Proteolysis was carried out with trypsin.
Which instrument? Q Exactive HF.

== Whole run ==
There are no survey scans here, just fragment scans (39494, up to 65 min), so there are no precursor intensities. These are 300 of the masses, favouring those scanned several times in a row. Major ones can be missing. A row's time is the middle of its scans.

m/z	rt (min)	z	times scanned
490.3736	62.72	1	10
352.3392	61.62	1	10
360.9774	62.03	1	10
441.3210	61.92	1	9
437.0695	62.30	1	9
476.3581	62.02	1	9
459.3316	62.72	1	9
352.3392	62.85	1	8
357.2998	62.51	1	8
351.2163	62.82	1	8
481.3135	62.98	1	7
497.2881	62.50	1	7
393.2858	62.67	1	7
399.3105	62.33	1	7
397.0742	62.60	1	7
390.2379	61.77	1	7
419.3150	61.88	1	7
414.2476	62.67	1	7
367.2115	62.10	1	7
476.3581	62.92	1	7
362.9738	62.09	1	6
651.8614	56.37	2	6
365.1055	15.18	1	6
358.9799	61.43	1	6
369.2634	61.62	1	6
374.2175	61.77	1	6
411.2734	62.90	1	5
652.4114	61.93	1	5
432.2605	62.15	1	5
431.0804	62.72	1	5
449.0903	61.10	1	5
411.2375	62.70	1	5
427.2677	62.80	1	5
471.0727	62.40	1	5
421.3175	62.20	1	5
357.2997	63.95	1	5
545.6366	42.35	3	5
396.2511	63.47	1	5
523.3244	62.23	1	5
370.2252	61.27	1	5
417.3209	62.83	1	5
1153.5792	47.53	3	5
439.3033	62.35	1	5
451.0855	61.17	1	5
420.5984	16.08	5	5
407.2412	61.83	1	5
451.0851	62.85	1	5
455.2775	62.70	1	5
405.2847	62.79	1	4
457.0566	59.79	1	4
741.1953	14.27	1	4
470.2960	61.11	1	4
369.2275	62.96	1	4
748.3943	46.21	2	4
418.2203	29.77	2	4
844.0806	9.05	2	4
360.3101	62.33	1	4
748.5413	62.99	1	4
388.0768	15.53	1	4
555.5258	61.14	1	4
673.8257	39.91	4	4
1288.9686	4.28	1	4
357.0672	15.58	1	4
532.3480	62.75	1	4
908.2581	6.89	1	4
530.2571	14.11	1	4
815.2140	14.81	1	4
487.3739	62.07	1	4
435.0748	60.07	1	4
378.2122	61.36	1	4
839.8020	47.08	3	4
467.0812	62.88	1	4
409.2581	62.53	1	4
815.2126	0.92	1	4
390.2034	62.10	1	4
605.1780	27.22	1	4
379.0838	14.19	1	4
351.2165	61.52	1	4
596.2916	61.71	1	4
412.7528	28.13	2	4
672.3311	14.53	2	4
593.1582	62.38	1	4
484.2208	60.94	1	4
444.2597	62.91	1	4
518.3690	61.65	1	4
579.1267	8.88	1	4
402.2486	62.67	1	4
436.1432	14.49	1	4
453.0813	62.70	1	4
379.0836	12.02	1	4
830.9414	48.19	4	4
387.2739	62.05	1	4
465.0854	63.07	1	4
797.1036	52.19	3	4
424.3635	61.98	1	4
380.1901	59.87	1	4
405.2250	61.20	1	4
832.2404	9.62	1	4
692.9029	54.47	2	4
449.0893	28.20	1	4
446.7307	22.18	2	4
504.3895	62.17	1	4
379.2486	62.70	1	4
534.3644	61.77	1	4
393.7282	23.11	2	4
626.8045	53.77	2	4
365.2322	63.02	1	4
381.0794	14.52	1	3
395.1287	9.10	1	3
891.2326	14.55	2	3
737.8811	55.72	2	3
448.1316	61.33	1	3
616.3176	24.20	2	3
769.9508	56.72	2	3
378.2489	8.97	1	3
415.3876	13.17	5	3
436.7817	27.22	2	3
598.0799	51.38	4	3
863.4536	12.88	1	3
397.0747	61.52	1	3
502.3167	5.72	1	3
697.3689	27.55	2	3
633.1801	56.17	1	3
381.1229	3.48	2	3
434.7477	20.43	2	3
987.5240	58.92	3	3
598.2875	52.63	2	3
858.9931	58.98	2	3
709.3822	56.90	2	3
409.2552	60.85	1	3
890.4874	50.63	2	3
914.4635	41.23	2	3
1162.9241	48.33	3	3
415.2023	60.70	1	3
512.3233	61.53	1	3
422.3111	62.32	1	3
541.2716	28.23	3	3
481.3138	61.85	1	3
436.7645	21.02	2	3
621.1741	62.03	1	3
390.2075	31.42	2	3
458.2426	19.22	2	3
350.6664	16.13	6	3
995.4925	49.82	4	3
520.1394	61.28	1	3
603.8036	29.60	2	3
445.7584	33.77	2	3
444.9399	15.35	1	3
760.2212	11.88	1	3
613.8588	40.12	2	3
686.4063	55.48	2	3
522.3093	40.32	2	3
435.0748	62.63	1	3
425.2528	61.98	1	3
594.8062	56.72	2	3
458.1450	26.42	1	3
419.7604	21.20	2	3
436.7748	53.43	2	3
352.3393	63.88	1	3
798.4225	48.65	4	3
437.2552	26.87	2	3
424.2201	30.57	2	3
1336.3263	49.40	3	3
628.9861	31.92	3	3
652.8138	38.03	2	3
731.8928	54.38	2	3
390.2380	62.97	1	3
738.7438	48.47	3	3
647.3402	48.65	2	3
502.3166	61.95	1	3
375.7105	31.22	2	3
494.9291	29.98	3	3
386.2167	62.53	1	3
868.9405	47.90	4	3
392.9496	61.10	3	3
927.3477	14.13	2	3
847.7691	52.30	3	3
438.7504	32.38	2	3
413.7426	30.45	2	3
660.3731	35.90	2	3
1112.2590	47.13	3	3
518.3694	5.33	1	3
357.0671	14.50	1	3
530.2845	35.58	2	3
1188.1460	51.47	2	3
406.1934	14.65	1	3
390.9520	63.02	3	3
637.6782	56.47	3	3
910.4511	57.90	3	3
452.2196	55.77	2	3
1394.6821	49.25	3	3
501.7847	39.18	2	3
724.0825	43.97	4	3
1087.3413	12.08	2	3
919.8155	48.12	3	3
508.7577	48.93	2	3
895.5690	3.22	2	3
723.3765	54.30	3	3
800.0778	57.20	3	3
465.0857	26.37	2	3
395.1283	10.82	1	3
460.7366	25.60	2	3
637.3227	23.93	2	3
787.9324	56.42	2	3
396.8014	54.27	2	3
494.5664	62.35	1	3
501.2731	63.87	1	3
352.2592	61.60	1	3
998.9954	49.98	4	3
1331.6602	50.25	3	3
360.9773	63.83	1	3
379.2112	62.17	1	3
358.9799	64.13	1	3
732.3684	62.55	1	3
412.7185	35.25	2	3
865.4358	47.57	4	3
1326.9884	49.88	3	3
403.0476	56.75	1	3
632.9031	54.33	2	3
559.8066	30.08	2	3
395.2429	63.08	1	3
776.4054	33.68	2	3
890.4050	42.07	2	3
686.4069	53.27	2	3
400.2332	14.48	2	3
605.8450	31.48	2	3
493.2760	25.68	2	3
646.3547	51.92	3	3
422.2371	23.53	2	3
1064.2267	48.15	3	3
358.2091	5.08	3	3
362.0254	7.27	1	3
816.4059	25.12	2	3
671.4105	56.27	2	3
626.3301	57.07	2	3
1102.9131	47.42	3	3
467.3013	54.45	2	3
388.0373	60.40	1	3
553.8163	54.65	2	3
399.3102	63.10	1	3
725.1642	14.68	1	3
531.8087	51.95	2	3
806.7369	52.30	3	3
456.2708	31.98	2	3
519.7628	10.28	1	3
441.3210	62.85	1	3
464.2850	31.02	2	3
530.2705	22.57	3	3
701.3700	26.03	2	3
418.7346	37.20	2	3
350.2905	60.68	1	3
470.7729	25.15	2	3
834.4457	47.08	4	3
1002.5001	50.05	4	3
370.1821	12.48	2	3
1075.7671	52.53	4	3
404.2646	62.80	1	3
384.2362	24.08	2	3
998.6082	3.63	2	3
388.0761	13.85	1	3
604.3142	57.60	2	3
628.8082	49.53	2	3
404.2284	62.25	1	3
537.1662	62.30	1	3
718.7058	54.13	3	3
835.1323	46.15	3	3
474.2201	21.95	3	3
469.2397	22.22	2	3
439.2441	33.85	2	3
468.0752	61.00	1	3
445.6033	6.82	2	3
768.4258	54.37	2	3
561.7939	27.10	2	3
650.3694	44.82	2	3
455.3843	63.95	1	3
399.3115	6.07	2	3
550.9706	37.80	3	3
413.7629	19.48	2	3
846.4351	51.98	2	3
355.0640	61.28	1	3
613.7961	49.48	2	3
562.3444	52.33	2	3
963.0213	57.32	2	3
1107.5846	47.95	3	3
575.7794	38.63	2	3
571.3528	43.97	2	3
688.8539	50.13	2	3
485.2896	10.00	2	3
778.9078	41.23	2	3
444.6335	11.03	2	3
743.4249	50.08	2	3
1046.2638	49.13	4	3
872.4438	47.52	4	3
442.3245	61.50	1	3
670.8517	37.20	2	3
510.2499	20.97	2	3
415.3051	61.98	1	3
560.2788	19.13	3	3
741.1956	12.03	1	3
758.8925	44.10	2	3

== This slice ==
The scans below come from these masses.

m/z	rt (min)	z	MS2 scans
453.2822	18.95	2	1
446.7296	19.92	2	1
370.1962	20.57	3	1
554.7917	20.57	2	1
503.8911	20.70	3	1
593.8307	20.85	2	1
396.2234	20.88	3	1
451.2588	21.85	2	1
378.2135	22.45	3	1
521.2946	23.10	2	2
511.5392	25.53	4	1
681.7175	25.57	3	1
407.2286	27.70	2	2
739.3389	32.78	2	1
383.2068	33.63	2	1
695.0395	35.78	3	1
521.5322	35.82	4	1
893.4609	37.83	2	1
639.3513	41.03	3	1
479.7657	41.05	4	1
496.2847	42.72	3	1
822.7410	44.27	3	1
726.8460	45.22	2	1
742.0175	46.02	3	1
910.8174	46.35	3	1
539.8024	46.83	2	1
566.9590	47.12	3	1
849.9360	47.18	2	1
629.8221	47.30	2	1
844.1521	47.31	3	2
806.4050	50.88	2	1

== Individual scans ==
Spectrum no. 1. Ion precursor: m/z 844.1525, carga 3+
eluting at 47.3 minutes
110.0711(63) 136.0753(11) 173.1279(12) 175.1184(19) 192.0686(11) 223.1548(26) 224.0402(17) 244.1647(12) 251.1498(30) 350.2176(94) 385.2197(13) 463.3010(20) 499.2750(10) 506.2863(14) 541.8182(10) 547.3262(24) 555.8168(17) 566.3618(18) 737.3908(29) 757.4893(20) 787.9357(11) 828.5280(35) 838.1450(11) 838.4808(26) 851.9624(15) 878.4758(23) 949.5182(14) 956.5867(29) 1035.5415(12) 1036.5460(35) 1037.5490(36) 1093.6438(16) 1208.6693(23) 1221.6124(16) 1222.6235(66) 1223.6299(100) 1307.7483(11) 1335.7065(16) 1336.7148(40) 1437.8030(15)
Leading candidate: RLDKDQAAVLLVDHQAGLLSLVR - probable, 90%
Ions assigned: 110.0711 = imm H, 175.1184 = y1, 385.2197 = b3, 499.2750 = b9²⁺, 547.3262 = y10²⁺, 555.8168 = b10²⁺, 757.4893 = y7, 787.9357 = b14²⁺, 828.5280 = y8, 838.1450 = p-H2O³⁺, 838.4808 = p-NH3³⁺, 851.9624 = b15²⁺, 878.4758 = b16-H2O²⁺, 956.5867 = y9, 1093.6438 = y10, 1208.6693 = y11, 1307.7483 = y12, 1437.8030 = b13

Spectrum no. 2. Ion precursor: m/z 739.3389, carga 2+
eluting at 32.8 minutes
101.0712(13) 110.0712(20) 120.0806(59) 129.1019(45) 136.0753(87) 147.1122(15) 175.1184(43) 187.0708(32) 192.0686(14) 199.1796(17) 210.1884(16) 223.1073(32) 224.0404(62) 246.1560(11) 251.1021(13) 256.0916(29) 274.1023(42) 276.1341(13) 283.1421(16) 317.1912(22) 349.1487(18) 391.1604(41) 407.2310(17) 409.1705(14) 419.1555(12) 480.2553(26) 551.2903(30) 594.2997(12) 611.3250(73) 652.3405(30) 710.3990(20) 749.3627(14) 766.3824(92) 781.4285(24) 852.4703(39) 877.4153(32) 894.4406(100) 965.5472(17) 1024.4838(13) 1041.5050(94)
Leading candidate: ADSYFQNTAYAAR - secure, 99%
Ions assigned: 101.0712 = imm Q, 120.0806 = imm F, 136.0753 = imm Y, 175.1184 = y1, 187.0708 = b2, 223.1073 = internal SY-CO, 246.1560 = y2, 251.1021 = internal SY, 256.0916 = b3-H2O, 274.1023 = b3, 276.1341 = internal FQ, 317.1912 = y3, 419.1555 = b4-H2O, 480.2553 = y4, 551.2903 = y5, 652.3405 = y6, 749.3627 = y7-NH3, 766.3824 = y7, 877.4153 = y8-NH3, 894.4406 = y8, 1024.4838 = y9-NH3, 1041.5050 = y9

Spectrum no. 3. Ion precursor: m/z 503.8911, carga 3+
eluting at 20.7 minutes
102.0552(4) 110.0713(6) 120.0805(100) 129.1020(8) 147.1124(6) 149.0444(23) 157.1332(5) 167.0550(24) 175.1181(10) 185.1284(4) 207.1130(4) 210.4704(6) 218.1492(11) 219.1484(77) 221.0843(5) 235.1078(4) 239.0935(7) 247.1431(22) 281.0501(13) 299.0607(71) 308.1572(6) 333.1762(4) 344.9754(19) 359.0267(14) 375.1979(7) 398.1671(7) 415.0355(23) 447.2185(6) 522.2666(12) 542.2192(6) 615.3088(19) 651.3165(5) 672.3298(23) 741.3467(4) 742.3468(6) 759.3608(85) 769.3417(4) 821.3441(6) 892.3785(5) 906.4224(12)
Leading candidate: KHYDEDAEFAER - probable, 90%
Ions assigned: 102.0552 = imm E, 110.0713 = imm H, 120.0805 = imm F, 175.1181 = y1, 375.1979 = y3, 522.2666 = y4, 651.3165 = y5

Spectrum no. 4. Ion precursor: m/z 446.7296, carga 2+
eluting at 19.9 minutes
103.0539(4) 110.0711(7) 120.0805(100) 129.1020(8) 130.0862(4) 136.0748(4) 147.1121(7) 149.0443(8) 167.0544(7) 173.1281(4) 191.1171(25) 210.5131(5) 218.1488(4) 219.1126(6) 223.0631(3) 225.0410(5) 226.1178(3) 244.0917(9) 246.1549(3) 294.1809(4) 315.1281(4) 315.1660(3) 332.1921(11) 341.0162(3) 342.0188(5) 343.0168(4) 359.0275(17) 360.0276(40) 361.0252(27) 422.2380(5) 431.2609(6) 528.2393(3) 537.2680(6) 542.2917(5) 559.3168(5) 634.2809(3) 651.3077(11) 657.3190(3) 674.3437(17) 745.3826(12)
Leading candidate: FADQVNAK - secure, 99%
Ions assigned: 120.0805 = imm F, 129.1020 = y1-H2O, 130.0862 = y1-NH3, 147.1121 = y1, 191.1171 = a2, 218.1488 = y2, 219.1126 = b2, 244.0917 = internal DQ, 315.1281 = internal ADQ, 315.1660 = y3-NH3, 332.1921 = y3, 431.2609 = y4, 542.2917 = y5-NH3, 559.3168 = y5, 657.3190 = y6-NH3, 674.3437 = y6, 745.3826 = y7

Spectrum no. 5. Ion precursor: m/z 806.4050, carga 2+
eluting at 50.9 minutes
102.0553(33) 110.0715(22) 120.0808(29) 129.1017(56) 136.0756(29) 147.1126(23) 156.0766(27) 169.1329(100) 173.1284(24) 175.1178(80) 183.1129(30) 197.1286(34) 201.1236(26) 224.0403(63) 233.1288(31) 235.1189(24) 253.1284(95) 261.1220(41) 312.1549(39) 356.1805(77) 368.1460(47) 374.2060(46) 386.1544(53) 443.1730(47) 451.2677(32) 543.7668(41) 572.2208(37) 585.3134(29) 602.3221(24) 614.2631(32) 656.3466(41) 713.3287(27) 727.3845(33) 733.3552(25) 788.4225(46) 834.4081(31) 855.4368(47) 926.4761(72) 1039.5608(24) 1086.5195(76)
Leading candidate: LDSAGEIAQAAGQAGPR - probable, 90%
Ions assigned: 102.0553 = imm E, 175.1178 = y1, 201.1236 = a2, 585.3134 = y6, 656.3466 = y7, 727.3845 = y8, 855.4368 = y9, 926.4761 = y10, 1039.5608 = y11

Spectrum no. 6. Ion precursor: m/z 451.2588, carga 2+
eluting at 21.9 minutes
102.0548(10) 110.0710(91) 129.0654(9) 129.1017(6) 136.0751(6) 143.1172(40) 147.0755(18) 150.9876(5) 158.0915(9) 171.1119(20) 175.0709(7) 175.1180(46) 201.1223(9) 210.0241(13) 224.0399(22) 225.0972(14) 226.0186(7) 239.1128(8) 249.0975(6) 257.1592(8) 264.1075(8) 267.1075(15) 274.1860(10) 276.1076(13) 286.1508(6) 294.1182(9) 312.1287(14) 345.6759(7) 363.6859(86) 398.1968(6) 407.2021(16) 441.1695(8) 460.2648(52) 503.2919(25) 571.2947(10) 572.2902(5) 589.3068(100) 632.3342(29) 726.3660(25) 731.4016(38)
Leading candidate: AVVESIQR - probable, 85%
Ions assigned: 102.0548 = imm E, 143.1172 = a2, 158.0915 = y1-NH3, 171.1119 = b2, 175.1180 = y1, 286.1508 = y2-NH3, 503.2919 = y4, 632.3342 = y5, 731.4016 = y6

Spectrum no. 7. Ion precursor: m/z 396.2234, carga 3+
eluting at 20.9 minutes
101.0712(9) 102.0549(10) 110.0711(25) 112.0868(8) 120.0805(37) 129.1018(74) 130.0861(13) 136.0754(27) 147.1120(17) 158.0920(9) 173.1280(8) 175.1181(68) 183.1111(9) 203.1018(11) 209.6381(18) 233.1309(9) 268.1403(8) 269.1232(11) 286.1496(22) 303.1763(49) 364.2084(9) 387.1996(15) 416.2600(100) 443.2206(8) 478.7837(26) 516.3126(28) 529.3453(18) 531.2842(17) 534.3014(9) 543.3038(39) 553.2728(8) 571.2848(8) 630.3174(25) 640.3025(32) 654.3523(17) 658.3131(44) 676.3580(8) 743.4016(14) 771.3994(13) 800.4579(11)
Leading candidate: TERPSSIIQR - secure, 99%
Ions assigned: 101.0712 = imm Q, 102.0549 = imm E, 112.0868 = imm R-NH3, 158.0920 = y1-NH3, 175.1181 = y1, 203.1018 = a2, 268.1403 = internal ER-H2O, 286.1496 = internal ER, 303.1763 = y2, 387.1996 = b3, 416.2600 = y3, 478.7837 = y8²⁺, 529.3453 = y4, 534.3014 = y9-H2O²⁺, 543.3038 = y9²⁺, 553.2728 = b5-H2O, 571.2848 = b5, 630.3174 = a6, 640.3025 = b6-H2O, 658.3131 = b6, 743.4016 = a7, 771.3994 = b7, 800.4579 = y7

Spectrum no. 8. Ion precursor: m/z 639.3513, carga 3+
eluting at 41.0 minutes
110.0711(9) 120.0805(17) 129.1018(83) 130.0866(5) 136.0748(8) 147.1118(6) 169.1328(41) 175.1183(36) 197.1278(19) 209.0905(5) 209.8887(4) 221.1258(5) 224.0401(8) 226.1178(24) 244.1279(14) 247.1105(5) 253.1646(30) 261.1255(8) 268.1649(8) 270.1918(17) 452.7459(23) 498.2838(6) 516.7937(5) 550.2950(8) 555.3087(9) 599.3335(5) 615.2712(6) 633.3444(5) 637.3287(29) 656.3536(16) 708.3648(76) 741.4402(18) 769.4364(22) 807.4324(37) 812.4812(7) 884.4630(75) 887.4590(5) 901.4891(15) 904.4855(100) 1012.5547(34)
Leading candidate: LRPMTGLDKPVASFLDR - secure, 99%
Ions assigned: 120.0805 = imm F, 169.1328 = internal PV-CO, 175.1183 = y1, 197.1278 = internal PV, 244.1279 = internal DK, 253.1646 = b2-NH3, 268.1649 = internal PVA, 270.1918 = b2, 452.7459 = y8²⁺, 498.2838 = b4, 516.7937 = y9²⁺, 550.2950 = y4, 555.3087 = b10²⁺, 599.3335 = b5, 633.3444 = p-H2O³⁺, 637.3287 = y5, 656.3536 = b6, 708.3648 = y6, 741.4402 = a7, 769.4364 = b7, 807.4324 = y7, 884.4630 = b8, 887.4590 = y8-NH3, 904.4855 = y8, 1012.5547 = b9

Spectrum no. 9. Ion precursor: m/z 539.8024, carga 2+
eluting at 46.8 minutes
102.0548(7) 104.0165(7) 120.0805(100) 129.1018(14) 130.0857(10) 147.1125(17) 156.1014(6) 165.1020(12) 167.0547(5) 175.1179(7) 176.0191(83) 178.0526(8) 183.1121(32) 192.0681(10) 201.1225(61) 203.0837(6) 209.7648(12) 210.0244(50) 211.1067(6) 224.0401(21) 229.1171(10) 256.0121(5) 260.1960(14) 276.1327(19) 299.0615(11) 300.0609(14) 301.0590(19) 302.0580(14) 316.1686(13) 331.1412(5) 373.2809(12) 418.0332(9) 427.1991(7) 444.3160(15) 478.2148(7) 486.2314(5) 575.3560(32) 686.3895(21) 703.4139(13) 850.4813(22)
Leading candidate: EVFQMALLK - secure, 99%
Ions assigned: 102.0548 = a1, 120.0805 = imm F, 129.1018 = y1-H2O, 130.0857 = y1-NH3, 147.1125 = y1, 201.1225 = a2, 203.0837 = internal MA, 211.1067 = b2-H2O, 229.1171 = b2, 260.1960 = y2, 276.1327 = internal FQ, 316.1686 = internal MAL, 331.1412 = internal QMA, 373.2809 = y3, 444.3160 = y4, 486.2314 = b4-H2O, 575.3560 = y5, 686.3895 = y6-NH3, 703.4139 = y6, 850.4813 = y7

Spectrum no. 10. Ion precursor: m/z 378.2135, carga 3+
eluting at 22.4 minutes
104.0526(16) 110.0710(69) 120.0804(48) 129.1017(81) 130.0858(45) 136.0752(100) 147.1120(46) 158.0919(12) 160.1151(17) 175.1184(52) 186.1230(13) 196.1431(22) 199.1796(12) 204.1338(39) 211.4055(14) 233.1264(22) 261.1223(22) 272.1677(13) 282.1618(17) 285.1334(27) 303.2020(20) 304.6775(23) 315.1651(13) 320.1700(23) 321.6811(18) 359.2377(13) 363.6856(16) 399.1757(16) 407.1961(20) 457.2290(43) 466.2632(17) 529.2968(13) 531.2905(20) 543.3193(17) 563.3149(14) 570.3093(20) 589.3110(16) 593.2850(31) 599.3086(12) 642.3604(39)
Leading candidate: YRHLPYVGK - secure, 99%
Ions assigned: 110.0710 = imm H, 129.1017 = y1-H2O, 130.0858 = y1-NH3, 136.0752 = imm Y, 147.1120 = y1, 186.1230 = y2-H2O, 204.1338 = y2, 233.1264 = internal PY-CO, 261.1223 = internal PY, 282.1618 = y5²⁺, 303.2020 = y3, 320.1700 = b2, 457.2290 = b3, 466.2632 = y4, 563.3149 = y5, 570.3093 = b4

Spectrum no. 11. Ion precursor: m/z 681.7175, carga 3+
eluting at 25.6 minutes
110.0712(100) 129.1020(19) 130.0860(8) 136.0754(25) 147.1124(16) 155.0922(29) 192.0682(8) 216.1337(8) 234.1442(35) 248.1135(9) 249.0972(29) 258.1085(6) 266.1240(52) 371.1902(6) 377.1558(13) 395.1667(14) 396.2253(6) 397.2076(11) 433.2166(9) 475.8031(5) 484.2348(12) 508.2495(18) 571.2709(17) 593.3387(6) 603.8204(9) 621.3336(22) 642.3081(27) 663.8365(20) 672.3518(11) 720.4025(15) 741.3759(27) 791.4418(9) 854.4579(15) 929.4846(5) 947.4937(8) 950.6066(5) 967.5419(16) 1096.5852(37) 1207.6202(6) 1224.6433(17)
Leading candidate: TGNRHDLAVEPPAPTVLKK - uncertain, 60%
Ions assigned: 110.0712 = imm H, 129.1020 = y1-H2O, 130.0860 = y1-NH3, 147.1124 = y1, 433.2166 = b8²⁺, 475.8031 = y9²⁺, 950.6066 = y9
Likely also present: HQELIVASSYSK [z=2] - 234.1442 = y2, 266.1240 = b2, 395.1667 = b3, 397.2076 = y3, 508.2495 = b4, 571.2709 = y5, 621.3336 = b5, 642.3081 = y6, 720.4025 = b6, 741.3759 = y7, 791.4418 = b7, 854.4579 = y8, 967.5419 = y9, 1096.5852 = y10, 1224.6433 = y11

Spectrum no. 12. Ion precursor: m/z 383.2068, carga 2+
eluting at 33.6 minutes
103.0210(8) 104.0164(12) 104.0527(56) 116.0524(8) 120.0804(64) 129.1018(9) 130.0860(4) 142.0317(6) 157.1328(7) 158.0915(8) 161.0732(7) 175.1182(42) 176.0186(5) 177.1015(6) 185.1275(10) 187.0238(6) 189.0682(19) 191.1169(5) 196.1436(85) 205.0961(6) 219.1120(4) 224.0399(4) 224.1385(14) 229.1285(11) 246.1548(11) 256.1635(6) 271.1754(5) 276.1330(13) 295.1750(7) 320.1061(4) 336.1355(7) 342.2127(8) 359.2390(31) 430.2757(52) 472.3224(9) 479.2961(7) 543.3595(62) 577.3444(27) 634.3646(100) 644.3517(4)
Leading candidate: MGFAIAR - secure, 99%
Ions assigned: 104.0527 = imm M, 120.0804 = imm F, 157.1328 = internal AI-CO, 158.0915 = y1-NH3, 161.0732 = a2, 175.1182 = y1, 177.1015 = internal GF-CO, 185.1275 = internal AI, 189.0682 = b2, 191.1169 = internal FA-CO, 205.0961 = internal GF, 219.1120 = internal FA, 229.1285 = y2-NH3, 246.1548 = y2, 256.1635 = internal AIA, 276.1330 = internal GFA, 336.1355 = b3, 342.2127 = y3-NH3, 359.2390 = y3, 430.2757 = y4, 577.3444 = y5, 634.3646 = y6

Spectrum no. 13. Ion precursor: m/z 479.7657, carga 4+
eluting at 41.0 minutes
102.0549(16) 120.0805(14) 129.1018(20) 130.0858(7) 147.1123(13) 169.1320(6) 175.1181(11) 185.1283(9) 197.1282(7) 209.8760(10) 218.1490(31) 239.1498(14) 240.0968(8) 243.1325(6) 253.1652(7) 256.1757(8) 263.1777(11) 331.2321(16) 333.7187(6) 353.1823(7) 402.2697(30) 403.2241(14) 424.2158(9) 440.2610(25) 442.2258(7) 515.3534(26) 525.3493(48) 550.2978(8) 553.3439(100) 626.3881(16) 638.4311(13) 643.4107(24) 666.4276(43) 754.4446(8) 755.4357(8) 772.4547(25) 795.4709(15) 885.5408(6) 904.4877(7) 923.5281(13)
The same neutral mass as scan 8, in a different charge state and at about the same time. Shared peaks include scan 8's y1, y4 and y8.
Leading candidate: LRPMTGLDKPVASFLDR - probable, 90%
Ions assigned: 120.0805 = imm F, 175.1181 = y1, 253.1652 = b2-NH3, 403.2241 = y3, 550.2978 = y4, 904.4877 = y8
Likely also present: VRPSILEQIAIAK [z=3] - 147.1123 = y1, 218.1490 = y2, 256.1757 = b2, 331.2321 = y3, 402.2697 = y4, 440.2610 = b4, 515.3534 = y5, 553.3439 = b5, 643.4107 = y6, 666.4276 = b6, 772.4547 = y7, 795.4709 = b7, 885.5408 = y8, 923.5281 = b8

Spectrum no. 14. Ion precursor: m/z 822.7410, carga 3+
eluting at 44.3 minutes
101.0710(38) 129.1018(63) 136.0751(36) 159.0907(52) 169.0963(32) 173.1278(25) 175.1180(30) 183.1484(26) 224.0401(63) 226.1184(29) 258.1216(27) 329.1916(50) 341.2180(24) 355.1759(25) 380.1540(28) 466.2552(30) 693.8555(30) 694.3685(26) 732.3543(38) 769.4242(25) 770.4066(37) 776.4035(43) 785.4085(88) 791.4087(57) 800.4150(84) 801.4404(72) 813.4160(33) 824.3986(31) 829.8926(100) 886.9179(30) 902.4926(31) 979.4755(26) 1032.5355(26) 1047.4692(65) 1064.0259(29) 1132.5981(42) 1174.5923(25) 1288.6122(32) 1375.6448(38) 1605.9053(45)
Leading candidate: NPQGLALNPWSGAIWEHEHGPR - probable, 90%
Ions assigned: 101.0710 = imm Q, 159.0907 = imm W, 175.1180 = y1, 329.1916 = y3, 380.1540 = b4-NH3, 466.2552 = y4, 732.3543 = y6, 791.4087 = b8-NH3, 829.8926 = y14²⁺, 886.9179 = y15²⁺, 1047.4692 = y8, 1064.0259 = y19²⁺, 1288.6122 = y11, 1375.6448 = y12

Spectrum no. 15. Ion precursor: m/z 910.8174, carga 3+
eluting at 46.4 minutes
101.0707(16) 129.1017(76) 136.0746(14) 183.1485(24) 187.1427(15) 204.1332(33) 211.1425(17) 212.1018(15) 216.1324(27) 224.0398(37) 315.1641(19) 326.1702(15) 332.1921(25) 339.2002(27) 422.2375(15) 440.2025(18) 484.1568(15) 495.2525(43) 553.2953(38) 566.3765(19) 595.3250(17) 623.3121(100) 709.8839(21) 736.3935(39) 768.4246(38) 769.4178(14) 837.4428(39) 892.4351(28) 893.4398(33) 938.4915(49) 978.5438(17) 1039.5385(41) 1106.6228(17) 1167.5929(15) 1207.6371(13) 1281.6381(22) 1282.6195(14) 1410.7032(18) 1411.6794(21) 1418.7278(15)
Leading candidate: SKPIDNLPLQTIENQTTTLGAYQGK - secure, 99%
Ions assigned: 101.0707 = imm Q, 129.1017 = y1-H2O, 136.0746 = imm Y, 183.1485 = internal PI-CO, 204.1332 = y2, 211.1425 = internal PI, 216.1324 = b2, 315.1641 = y3-NH3, 326.1702 = internal PID, 332.1921 = y3, 339.2002 = internal PLQ, 495.2525 = y4, 553.2953 = internal PIDNL, 595.3250 = b11-H2O²⁺, 623.3121 = y6, 736.3935 = y7, 768.4246 = b7, 837.4428 = y8, 938.4915 = y9, 978.5438 = b9, 1039.5385 = y10, 1106.6228 = b10, 1167.5929 = y11, 1281.6381 = y12

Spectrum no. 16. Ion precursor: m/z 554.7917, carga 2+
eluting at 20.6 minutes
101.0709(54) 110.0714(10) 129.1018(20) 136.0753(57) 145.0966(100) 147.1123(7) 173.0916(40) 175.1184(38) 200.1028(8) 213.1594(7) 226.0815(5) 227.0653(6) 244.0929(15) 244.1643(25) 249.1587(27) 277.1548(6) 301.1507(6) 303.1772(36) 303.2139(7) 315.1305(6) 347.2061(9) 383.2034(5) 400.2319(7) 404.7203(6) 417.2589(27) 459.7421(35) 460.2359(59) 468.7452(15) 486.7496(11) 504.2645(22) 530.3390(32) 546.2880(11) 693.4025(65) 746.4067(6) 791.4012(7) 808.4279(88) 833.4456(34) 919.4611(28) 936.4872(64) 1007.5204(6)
Leading candidate: TAQDYLNKR - secure, 99%
Ions assigned: 101.0709 = imm Q, 136.0753 = imm Y, 145.0966 = a2, 173.0916 = b2, 175.1184 = y1, 200.1028 = internal AQ, 244.0929 = internal QD, 249.1587 = internal YL-CO, 277.1548 = internal YL, 301.1507 = b3, 303.2139 = y2, 315.1305 = internal AQD, 347.2061 = y5²⁺, 400.2319 = y3-NH3, 404.7203 = y6²⁺, 417.2589 = y3, 459.7421 = y7-H2O²⁺, 460.2359 = y7-NH3²⁺, 468.7452 = y7²⁺, 504.2645 = y8²⁺, 530.3390 = y4, 693.4025 = y5, 791.4012 = y6-NH3, 808.4279 = y6, 919.4611 = y7-NH3, 936.4872 = y7, 1007.5204 = y8

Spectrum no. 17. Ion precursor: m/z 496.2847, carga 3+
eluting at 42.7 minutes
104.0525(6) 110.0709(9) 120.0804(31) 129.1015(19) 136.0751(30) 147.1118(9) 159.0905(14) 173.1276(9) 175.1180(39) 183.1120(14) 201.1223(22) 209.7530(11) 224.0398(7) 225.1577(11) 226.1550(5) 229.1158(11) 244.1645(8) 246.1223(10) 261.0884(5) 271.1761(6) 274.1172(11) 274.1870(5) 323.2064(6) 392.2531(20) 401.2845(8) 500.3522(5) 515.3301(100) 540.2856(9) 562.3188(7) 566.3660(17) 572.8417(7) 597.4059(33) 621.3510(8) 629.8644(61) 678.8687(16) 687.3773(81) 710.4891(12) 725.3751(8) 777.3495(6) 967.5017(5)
Leading candidate: LDNDYRIPVLIR - secure, 99%
Ions assigned: 136.0751 = imm Y, 175.1180 = y1, 201.1223 = a2, 229.1158 = b2, 271.1761 = y2-NH3, 401.2845 = y3, 500.3522 = y4, 515.3301 = y8²⁺, 572.8417 = y9²⁺, 597.4059 = y5, 621.3510 = y10-NH3²⁺, 629.8644 = y10²⁺, 678.8687 = y11-NH3²⁺, 687.3773 = y11²⁺, 710.4891 = y6, 777.3495 = b6

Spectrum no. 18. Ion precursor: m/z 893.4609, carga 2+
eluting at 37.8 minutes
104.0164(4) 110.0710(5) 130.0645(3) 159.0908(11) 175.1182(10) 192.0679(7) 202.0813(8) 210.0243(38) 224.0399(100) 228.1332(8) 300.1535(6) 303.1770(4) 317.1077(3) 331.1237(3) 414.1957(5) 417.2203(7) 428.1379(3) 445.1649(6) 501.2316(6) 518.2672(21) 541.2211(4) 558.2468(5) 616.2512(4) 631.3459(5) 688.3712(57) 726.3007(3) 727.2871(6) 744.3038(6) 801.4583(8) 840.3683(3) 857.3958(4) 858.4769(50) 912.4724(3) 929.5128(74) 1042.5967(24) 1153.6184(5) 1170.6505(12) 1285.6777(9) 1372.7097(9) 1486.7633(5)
Leading candidate: ADINSDQIAGIGITNQR - secure, 99%
Ions assigned: 175.1182 = y1, 202.0813 = internal NS, 228.1332 = internal IN, 300.1535 = b3, 303.1770 = y2, 317.1077 = internal NSD, 331.1237 = internal SDQ, 414.1957 = b4, 417.2203 = y3, 445.1649 = internal NSDQ, 501.2316 = b5, 518.2672 = y4, 616.2512 = b6, 631.3459 = y5, 688.3712 = y6, 726.3007 = b7-H2O, 727.2871 = b7-NH3, 744.3038 = b7, 801.4583 = y7, 840.3683 = b8-NH3, 857.3958 = b8, 858.4769 = y8, 912.4724 = y9-NH3, 929.5128 = y9, 1042.5967 = y10, 1153.6184 = y11-NH3, 1170.6505 = y11, 1285.6777 = y12, 1372.7097 = y13, 1486.7633 = y14

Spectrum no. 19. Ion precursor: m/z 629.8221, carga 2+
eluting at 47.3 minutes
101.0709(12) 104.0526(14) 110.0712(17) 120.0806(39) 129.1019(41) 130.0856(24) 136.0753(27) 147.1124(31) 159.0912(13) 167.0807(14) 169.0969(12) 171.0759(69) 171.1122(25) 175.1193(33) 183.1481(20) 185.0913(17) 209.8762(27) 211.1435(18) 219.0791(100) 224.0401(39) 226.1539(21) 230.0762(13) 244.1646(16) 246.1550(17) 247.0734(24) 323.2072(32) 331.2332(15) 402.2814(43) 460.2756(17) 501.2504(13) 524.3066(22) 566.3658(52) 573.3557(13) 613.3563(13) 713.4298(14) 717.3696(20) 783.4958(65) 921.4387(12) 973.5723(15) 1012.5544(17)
Leading candidate: DMNDPLIEAIK - secure, 99%
Ions assigned: 104.0526 = imm M, 129.1019 = y1-H2O, 130.0856 = y1-NH3, 147.1124 = y1, 219.0791 = a2, 247.0734 = b2, 331.2332 = y3, 460.2756 = y4, 524.3066 = internal PLIEA, 573.3557 = y5, 783.4958 = y7

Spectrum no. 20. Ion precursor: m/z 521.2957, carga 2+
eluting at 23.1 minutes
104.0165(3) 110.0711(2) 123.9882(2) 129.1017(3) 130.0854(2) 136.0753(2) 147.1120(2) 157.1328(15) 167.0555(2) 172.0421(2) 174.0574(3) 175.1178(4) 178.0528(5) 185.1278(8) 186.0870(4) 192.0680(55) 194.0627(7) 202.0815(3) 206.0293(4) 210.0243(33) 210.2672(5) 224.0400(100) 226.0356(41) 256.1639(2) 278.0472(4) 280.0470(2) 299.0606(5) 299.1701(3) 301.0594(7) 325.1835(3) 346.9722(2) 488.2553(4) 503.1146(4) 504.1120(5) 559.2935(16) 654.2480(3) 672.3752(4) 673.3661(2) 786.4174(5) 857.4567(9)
Leading candidate: AIANIAAQNR - secure, 99%
Ions assigned: 157.1328 = a2, 175.1178 = y1, 185.1278 = b2, 256.1639 = b3, 488.2553 = y4, 559.2935 = y5, 672.3752 = y6, 786.4174 = y7, 857.4567 = y8

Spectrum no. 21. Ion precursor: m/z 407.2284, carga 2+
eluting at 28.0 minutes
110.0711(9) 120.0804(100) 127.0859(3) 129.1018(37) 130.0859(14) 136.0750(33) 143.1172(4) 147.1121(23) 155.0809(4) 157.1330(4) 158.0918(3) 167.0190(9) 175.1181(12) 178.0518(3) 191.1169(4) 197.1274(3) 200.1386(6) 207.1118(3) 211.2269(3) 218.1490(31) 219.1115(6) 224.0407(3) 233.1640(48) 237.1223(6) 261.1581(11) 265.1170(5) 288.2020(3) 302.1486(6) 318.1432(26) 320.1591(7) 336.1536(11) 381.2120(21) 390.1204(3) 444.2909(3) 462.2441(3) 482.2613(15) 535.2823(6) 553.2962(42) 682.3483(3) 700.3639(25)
Leading candidate: LFATYAK - secure, 98%
Ions assigned: 120.0804 = imm F, 129.1018 = y1-H2O, 130.0859 = y1-NH3, 136.0750 = imm Y, 147.1121 = y1, 191.1169 = internal FA-CO, 200.1386 = y2-H2O, 218.1490 = y2, 219.1115 = internal FA, 233.1640 = a2, 237.1223 = internal TY-CO, 261.1581 = b2, 265.1170 = internal TY, 302.1486 = internal FAT-H2O, 318.1432 = internal ATY-H2O, 320.1591 = internal FAT, 336.1536 = internal ATY, 381.2120 = y3, 482.2613 = y4, 535.2823 = y5-H2O, 553.2962 = y5, 682.3483 = y6-H2O, 700.3639 = y6

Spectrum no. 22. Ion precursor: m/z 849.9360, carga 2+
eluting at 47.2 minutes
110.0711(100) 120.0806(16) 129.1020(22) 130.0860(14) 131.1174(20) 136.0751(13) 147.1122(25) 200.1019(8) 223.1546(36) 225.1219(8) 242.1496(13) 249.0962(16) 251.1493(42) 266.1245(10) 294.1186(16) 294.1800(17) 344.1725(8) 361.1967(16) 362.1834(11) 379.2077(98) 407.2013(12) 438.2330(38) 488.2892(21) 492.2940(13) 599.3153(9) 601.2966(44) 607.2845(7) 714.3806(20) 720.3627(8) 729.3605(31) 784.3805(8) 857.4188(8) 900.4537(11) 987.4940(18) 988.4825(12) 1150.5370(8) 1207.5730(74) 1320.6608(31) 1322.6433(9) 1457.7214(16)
Leading candidate: IQHLGYSWLYGSFK - secure, 99%
Ions assigned: 110.0711 = imm H, 120.0806 = imm F, 129.1020 = y1-H2O, 130.0860 = y1-NH3, 136.0751 = imm Y, 147.1122 = y1, 223.1546 = internal HL-CO, 225.1219 = b2-NH3, 242.1496 = b2, 251.1493 = internal HL, 266.1245 = internal QH, 294.1800 = y2, 361.1967 = b3-H2O, 362.1834 = b3-NH3, 379.2077 = b3, 438.2330 = y4, 492.2940 = b4, 601.2966 = y5, 714.3806 = y6, 720.3627 = y12-H2O²⁺, 729.3605 = y12²⁺, 784.3805 = y13-H2O²⁺, 900.4537 = y7, 987.4940 = y8, 1207.5730 = y10, 1320.6608 = y11, 1457.7214 = y12

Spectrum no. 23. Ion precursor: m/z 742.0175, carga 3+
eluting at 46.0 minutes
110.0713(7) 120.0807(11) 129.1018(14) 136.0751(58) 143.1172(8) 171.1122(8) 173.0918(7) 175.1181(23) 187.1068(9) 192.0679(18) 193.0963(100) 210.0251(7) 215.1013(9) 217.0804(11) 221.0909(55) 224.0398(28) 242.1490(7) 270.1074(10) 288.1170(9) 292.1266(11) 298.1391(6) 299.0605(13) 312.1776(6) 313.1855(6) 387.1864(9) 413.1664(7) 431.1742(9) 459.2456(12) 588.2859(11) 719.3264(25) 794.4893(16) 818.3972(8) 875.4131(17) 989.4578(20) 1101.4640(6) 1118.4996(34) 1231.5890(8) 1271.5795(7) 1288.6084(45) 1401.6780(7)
Leading candidate: GYATDVDTIGIENGVMEFHR - secure, 99%
Ions assigned: 110.0713 = imm H, 120.0807 = imm F, 136.0751 = imm Y, 143.1172 = internal IG-CO, 171.1122 = internal IG, 173.0918 = internal AT, 175.1181 = y1, 187.1068 = internal DV-CO, 193.0963 = a2, 215.1013 = internal DV, 217.0804 = internal TD, 221.0909 = b2, 270.1074 = internal ATD-H2O, 288.1170 = internal ATD, 292.1266 = b3, 312.1776 = y2, 387.1864 = internal ATDV, 431.1742 = internal TDVD, 459.2456 = y3, 588.2859 = y4, 719.3264 = y5, 818.3972 = y6, 875.4131 = y7, 989.4578 = y8, 1101.4640 = y9-NH3, 1118.4996 = y9, 1231.5890 = y10, 1271.5795 = y11-NH3, 1288.6084 = y11, 1401.6780 = y12

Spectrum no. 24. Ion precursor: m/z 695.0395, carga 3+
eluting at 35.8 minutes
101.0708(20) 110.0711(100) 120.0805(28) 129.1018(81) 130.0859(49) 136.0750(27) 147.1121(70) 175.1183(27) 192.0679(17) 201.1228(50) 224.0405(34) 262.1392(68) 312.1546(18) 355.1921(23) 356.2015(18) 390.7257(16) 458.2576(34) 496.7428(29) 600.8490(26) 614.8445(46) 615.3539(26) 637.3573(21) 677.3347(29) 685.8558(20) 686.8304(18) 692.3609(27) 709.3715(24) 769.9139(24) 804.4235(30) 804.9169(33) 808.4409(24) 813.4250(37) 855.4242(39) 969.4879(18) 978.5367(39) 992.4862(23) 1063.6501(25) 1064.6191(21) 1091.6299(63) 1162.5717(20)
Leading candidate: AQRPQQVIGLHYFSPVDK - secure, 99%
Ions assigned: 101.0708 = imm Q, 110.0711 = imm H, 120.0805 = imm F, 129.1018 = y1-H2O, 130.0859 = y1-NH3, 136.0750 = imm Y, 147.1121 = y1, 262.1392 = y2, 312.1546 = internal PVD, 355.1921 = b6²⁺, 356.2015 = b3, 458.2576 = y4, 496.7428 = y8²⁺, 614.8445 = b11²⁺, 692.3609 = y6, 709.3715 = b6, 769.9139 = b13²⁺, 804.4235 = b14-H2O²⁺, 804.9169 = b14-NH3²⁺, 808.4409 = b7, 813.4250 = b14²⁺, 855.4242 = y7, 978.5367 = b9, 992.4862 = y8, 1091.6299 = b10, 1162.5717 = y10

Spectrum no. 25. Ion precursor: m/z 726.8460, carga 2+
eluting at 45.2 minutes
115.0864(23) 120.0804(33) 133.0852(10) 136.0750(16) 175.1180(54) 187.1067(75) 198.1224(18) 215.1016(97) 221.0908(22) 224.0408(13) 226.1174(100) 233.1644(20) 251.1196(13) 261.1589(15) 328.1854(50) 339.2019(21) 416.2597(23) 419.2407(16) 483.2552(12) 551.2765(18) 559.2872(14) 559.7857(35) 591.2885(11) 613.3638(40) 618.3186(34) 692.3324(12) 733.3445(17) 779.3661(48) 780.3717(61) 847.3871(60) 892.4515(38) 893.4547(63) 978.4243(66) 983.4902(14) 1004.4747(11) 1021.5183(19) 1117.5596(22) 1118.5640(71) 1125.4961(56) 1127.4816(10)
Leading candidate: DVLFMNDSDLQR - secure, 99%
Ions assigned: 120.0804 = imm F, 175.1180 = y1, 187.1067 = a2, 215.1016 = b2, 233.1644 = internal LF-CO, 261.1589 = internal LF, 328.1854 = b3, 416.2597 = y3, 618.3186 = y5, 733.3445 = y6, 847.3871 = y7, 978.4243 = y8, 1125.4961 = y9
Likely also present: YGIPQISTGDMLR [z=2] - 221.0908 = b2, 419.2407 = y3, 559.2872 = b5, 591.2885 = y5, 692.3324 = y6, 779.3661 = y7, 892.4515 = y8, 1117.5596 = y10

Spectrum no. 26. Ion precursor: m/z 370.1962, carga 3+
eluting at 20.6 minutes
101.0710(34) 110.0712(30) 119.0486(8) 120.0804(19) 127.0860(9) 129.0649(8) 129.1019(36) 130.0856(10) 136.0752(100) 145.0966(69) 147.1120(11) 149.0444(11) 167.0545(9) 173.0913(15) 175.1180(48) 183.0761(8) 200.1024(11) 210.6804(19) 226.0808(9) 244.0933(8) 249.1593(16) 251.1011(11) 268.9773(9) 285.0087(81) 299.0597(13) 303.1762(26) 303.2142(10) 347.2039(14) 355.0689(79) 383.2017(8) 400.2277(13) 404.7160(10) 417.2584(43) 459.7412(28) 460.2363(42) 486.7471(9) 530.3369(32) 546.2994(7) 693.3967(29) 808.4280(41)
The same neutral mass as scan 16, in a different charge state and at about the same time. The peaks in common include scan 16's y1, y2, y3, y4, y5, y5²⁺, y6 and y6²⁺.
Leading candidate: TAQDYLNKR - secure, 99%
Ions assigned: 101.0710 = imm Q, 136.0752 = imm Y, 145.0966 = a2, 173.0913 = b2, 175.1180 = y1, 200.1024 = internal AQ, 244.0933 = internal QD, 303.2142 = y2, 347.2039 = y5²⁺, 400.2277 = y3-NH3, 404.7160 = y6²⁺, 417.2584 = y3, 459.7412 = y7-H2O²⁺, 460.2363 = y7-NH3²⁺, 530.3369 = y4, 693.3967 = y5, 808.4280 = y6

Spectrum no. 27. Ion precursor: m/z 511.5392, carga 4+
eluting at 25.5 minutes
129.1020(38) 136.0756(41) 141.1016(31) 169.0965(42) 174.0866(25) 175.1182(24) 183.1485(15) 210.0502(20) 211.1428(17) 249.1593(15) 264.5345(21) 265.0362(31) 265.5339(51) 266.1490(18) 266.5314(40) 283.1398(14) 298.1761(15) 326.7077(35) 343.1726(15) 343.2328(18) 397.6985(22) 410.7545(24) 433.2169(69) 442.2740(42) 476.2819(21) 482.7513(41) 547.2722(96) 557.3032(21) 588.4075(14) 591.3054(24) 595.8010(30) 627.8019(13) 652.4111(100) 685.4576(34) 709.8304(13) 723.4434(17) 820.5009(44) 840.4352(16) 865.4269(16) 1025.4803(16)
Leading candidate: TGNRHDLAVEPPAPTVLKK - probable, 90%
Ions assigned: 129.1020 = y1-H2O, 266.1490 = internal PPA, 298.1761 = internal PTV, 343.2328 = y6²⁺, 397.6985 = b7²⁺, 433.2169 = b8²⁺, 482.7513 = b9²⁺, 547.2722 = b10²⁺, 588.4075 = y5, 595.8010 = b11²⁺, 685.4576 = y6, 865.4269 = b8
Likely also present: RADITPANVDTVTR [z=3] - 175.1182 = y1, 343.1726 = b3, 476.2819 = y4, 557.3032 = b5, 591.3054 = y5

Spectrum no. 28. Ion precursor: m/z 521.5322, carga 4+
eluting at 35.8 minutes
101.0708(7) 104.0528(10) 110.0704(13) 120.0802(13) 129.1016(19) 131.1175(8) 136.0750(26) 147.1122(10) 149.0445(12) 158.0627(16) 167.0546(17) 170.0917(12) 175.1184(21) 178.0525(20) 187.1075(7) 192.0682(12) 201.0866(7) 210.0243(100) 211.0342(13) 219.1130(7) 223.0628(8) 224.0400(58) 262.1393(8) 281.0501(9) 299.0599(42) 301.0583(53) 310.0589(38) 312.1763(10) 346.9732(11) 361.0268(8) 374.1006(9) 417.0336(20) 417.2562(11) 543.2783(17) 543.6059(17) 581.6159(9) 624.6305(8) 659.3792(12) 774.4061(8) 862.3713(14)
Leading candidate: AQRPQQVIGLHYFSPVDK - uncertain, 60%
Ions assigned: 101.0708 = imm Q, 110.0704 = imm H, 120.0802 = imm F, 129.1016 = y1-H2O, 136.0750 = imm Y, 147.1122 = y1, 170.0917 = b3-NH3²⁺, 262.1393 = y2

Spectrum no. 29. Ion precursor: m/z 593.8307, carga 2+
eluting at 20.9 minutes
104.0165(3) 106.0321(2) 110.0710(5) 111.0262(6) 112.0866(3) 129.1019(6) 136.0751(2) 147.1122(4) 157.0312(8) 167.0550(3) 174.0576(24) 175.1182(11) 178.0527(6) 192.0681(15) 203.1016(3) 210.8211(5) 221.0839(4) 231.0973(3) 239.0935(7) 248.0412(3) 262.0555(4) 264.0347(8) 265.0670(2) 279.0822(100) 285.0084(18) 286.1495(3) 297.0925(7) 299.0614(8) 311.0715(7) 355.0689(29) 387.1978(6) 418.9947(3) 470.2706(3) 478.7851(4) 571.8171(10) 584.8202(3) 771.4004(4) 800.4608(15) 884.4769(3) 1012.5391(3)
Same neutral mass as scan 7, in a different charge state and at about the same time. The peaks in common include that scan's b3, b7, y1, y7 and y8²⁺.
Leading candidate: TERPSSIIQR - secure, 99%
Ions assigned: 112.0866 = imm R-NH3, 175.1182 = y1, 203.1016 = a2, 231.0973 = b2, 387.1978 = b3, 470.2706 = y8-NH3²⁺, 478.7851 = y8²⁺, 584.8202 = p-H2O²⁺, 771.4004 = b7, 800.4608 = y7, 884.4769 = b8, 1012.5391 = b9

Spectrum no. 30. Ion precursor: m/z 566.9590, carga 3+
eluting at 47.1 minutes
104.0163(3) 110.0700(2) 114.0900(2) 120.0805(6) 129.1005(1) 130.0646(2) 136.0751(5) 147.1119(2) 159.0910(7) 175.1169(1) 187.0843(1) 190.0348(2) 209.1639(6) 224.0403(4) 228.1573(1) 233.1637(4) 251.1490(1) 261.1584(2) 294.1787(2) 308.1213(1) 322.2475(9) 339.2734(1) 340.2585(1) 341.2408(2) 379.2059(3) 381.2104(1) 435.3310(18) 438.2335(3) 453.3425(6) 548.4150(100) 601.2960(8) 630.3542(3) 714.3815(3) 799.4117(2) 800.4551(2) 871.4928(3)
Same neutral mass as scan 22, at another charge and at about the same time. The peaks in common include scan 22's b3, y1, y2, y4, y5 and y6.
Leading candidate: IQHLGYSWLYGSFK - secure, 99%
Ions assigned: 110.0700 = imm H, 120.0805 = imm F, 129.1005 = y1-H2O, 136.0751 = imm Y, 147.1119 = y1, 159.0910 = imm W, 294.1787 = y2, 379.2059 = b3, 381.2104 = y3, 438.2335 = y4, 601.2960 = y5, 714.3815 = y6, 799.4117 = b7

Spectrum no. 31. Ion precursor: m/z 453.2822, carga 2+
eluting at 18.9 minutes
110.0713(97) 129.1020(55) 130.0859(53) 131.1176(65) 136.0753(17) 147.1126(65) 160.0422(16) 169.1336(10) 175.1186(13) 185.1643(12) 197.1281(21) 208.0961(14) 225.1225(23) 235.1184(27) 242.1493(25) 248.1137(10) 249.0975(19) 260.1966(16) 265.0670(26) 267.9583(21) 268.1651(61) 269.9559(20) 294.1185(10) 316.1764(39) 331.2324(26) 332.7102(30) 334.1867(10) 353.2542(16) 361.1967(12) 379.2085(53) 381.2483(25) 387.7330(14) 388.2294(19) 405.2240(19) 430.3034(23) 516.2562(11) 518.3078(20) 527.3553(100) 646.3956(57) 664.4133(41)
Leading candidate: IQHPVAIK - uncertain, 50% or LQHPVAIK - uncertain, 50%
Leucine and isoleucine cannot be told apart here.
Ions assigned for the first candidate: 110.0713 = imm H, 129.1020 = y1-H2O, 130.0859 = y1-NH3, 147.1126 = y1, 169.1336 = internal PV-CO, 197.1281 = internal PV, 225.1225 = b2-NH3, 235.1184 = internal HP, 242.1493 = b2, 260.1966 = y2, 268.1651 = internal PVA, 331.2324 = y3, 332.7102 = y6²⁺, 334.1867 = internal HPV, 361.1967 = b3-H2O, 379.2085 = b3, 381.2483 = internal PVAI, 388.2294 = y7-NH3²⁺, 405.2240 = internal HPVA, 430.3034 = y4, 527.3553 = y5, 664.4133 = y6

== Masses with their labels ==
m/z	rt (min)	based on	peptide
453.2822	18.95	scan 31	IQHPVAIK (I or L uncertain)
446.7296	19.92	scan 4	FADQVNAK
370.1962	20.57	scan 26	TAQDYLNKR
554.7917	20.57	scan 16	TAQDYLNKR
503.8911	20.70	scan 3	KHYDEDAEFAER
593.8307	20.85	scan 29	TERPSSIIQR
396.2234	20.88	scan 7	TERPSSIIQR
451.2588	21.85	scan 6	AVVESIQR
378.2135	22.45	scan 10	YRHLPYVGK
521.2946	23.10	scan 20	AIANIAAQNR
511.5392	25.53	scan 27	TGNRHDLAVEPPAPTVLKK
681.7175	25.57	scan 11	TGNRHDLAVEPPAPTVLKK (uncertain)
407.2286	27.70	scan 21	LFATYAK
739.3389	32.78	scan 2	ADSYFQNTAYAAR
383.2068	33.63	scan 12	MGFAIAR
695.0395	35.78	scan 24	AQRPQQVIGLHYFSPVDK
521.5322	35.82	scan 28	AQRPQQVIGLHYFSPVDK (uncertain)
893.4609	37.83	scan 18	ADINSDQIAGIGITNQR
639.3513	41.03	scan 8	LRPMTGLDKPVASFLDR
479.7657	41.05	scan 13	LRPMTGLDKPVASFLDR
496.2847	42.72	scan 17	LDNDYRIPVLIR
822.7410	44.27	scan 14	NPQGLALNPWSGAIWEHEHGPR
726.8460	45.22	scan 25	DVLFMNDSDLQR
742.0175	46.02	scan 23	GYATDVDTIGIENGVMEFHR
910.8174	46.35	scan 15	SKPIDNLPLQTIENQTTTLGAYQGK
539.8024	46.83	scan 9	EVFQMALLK
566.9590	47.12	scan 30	IQHLGYSWLYGSFK
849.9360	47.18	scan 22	IQHLGYSWLYGSFK
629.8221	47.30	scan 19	DMNDPLIEAIK
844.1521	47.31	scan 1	RLDKDQAAVLLVDHQAGLLSLVR
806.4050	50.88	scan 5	LDSAGEIAQAAGQAGPR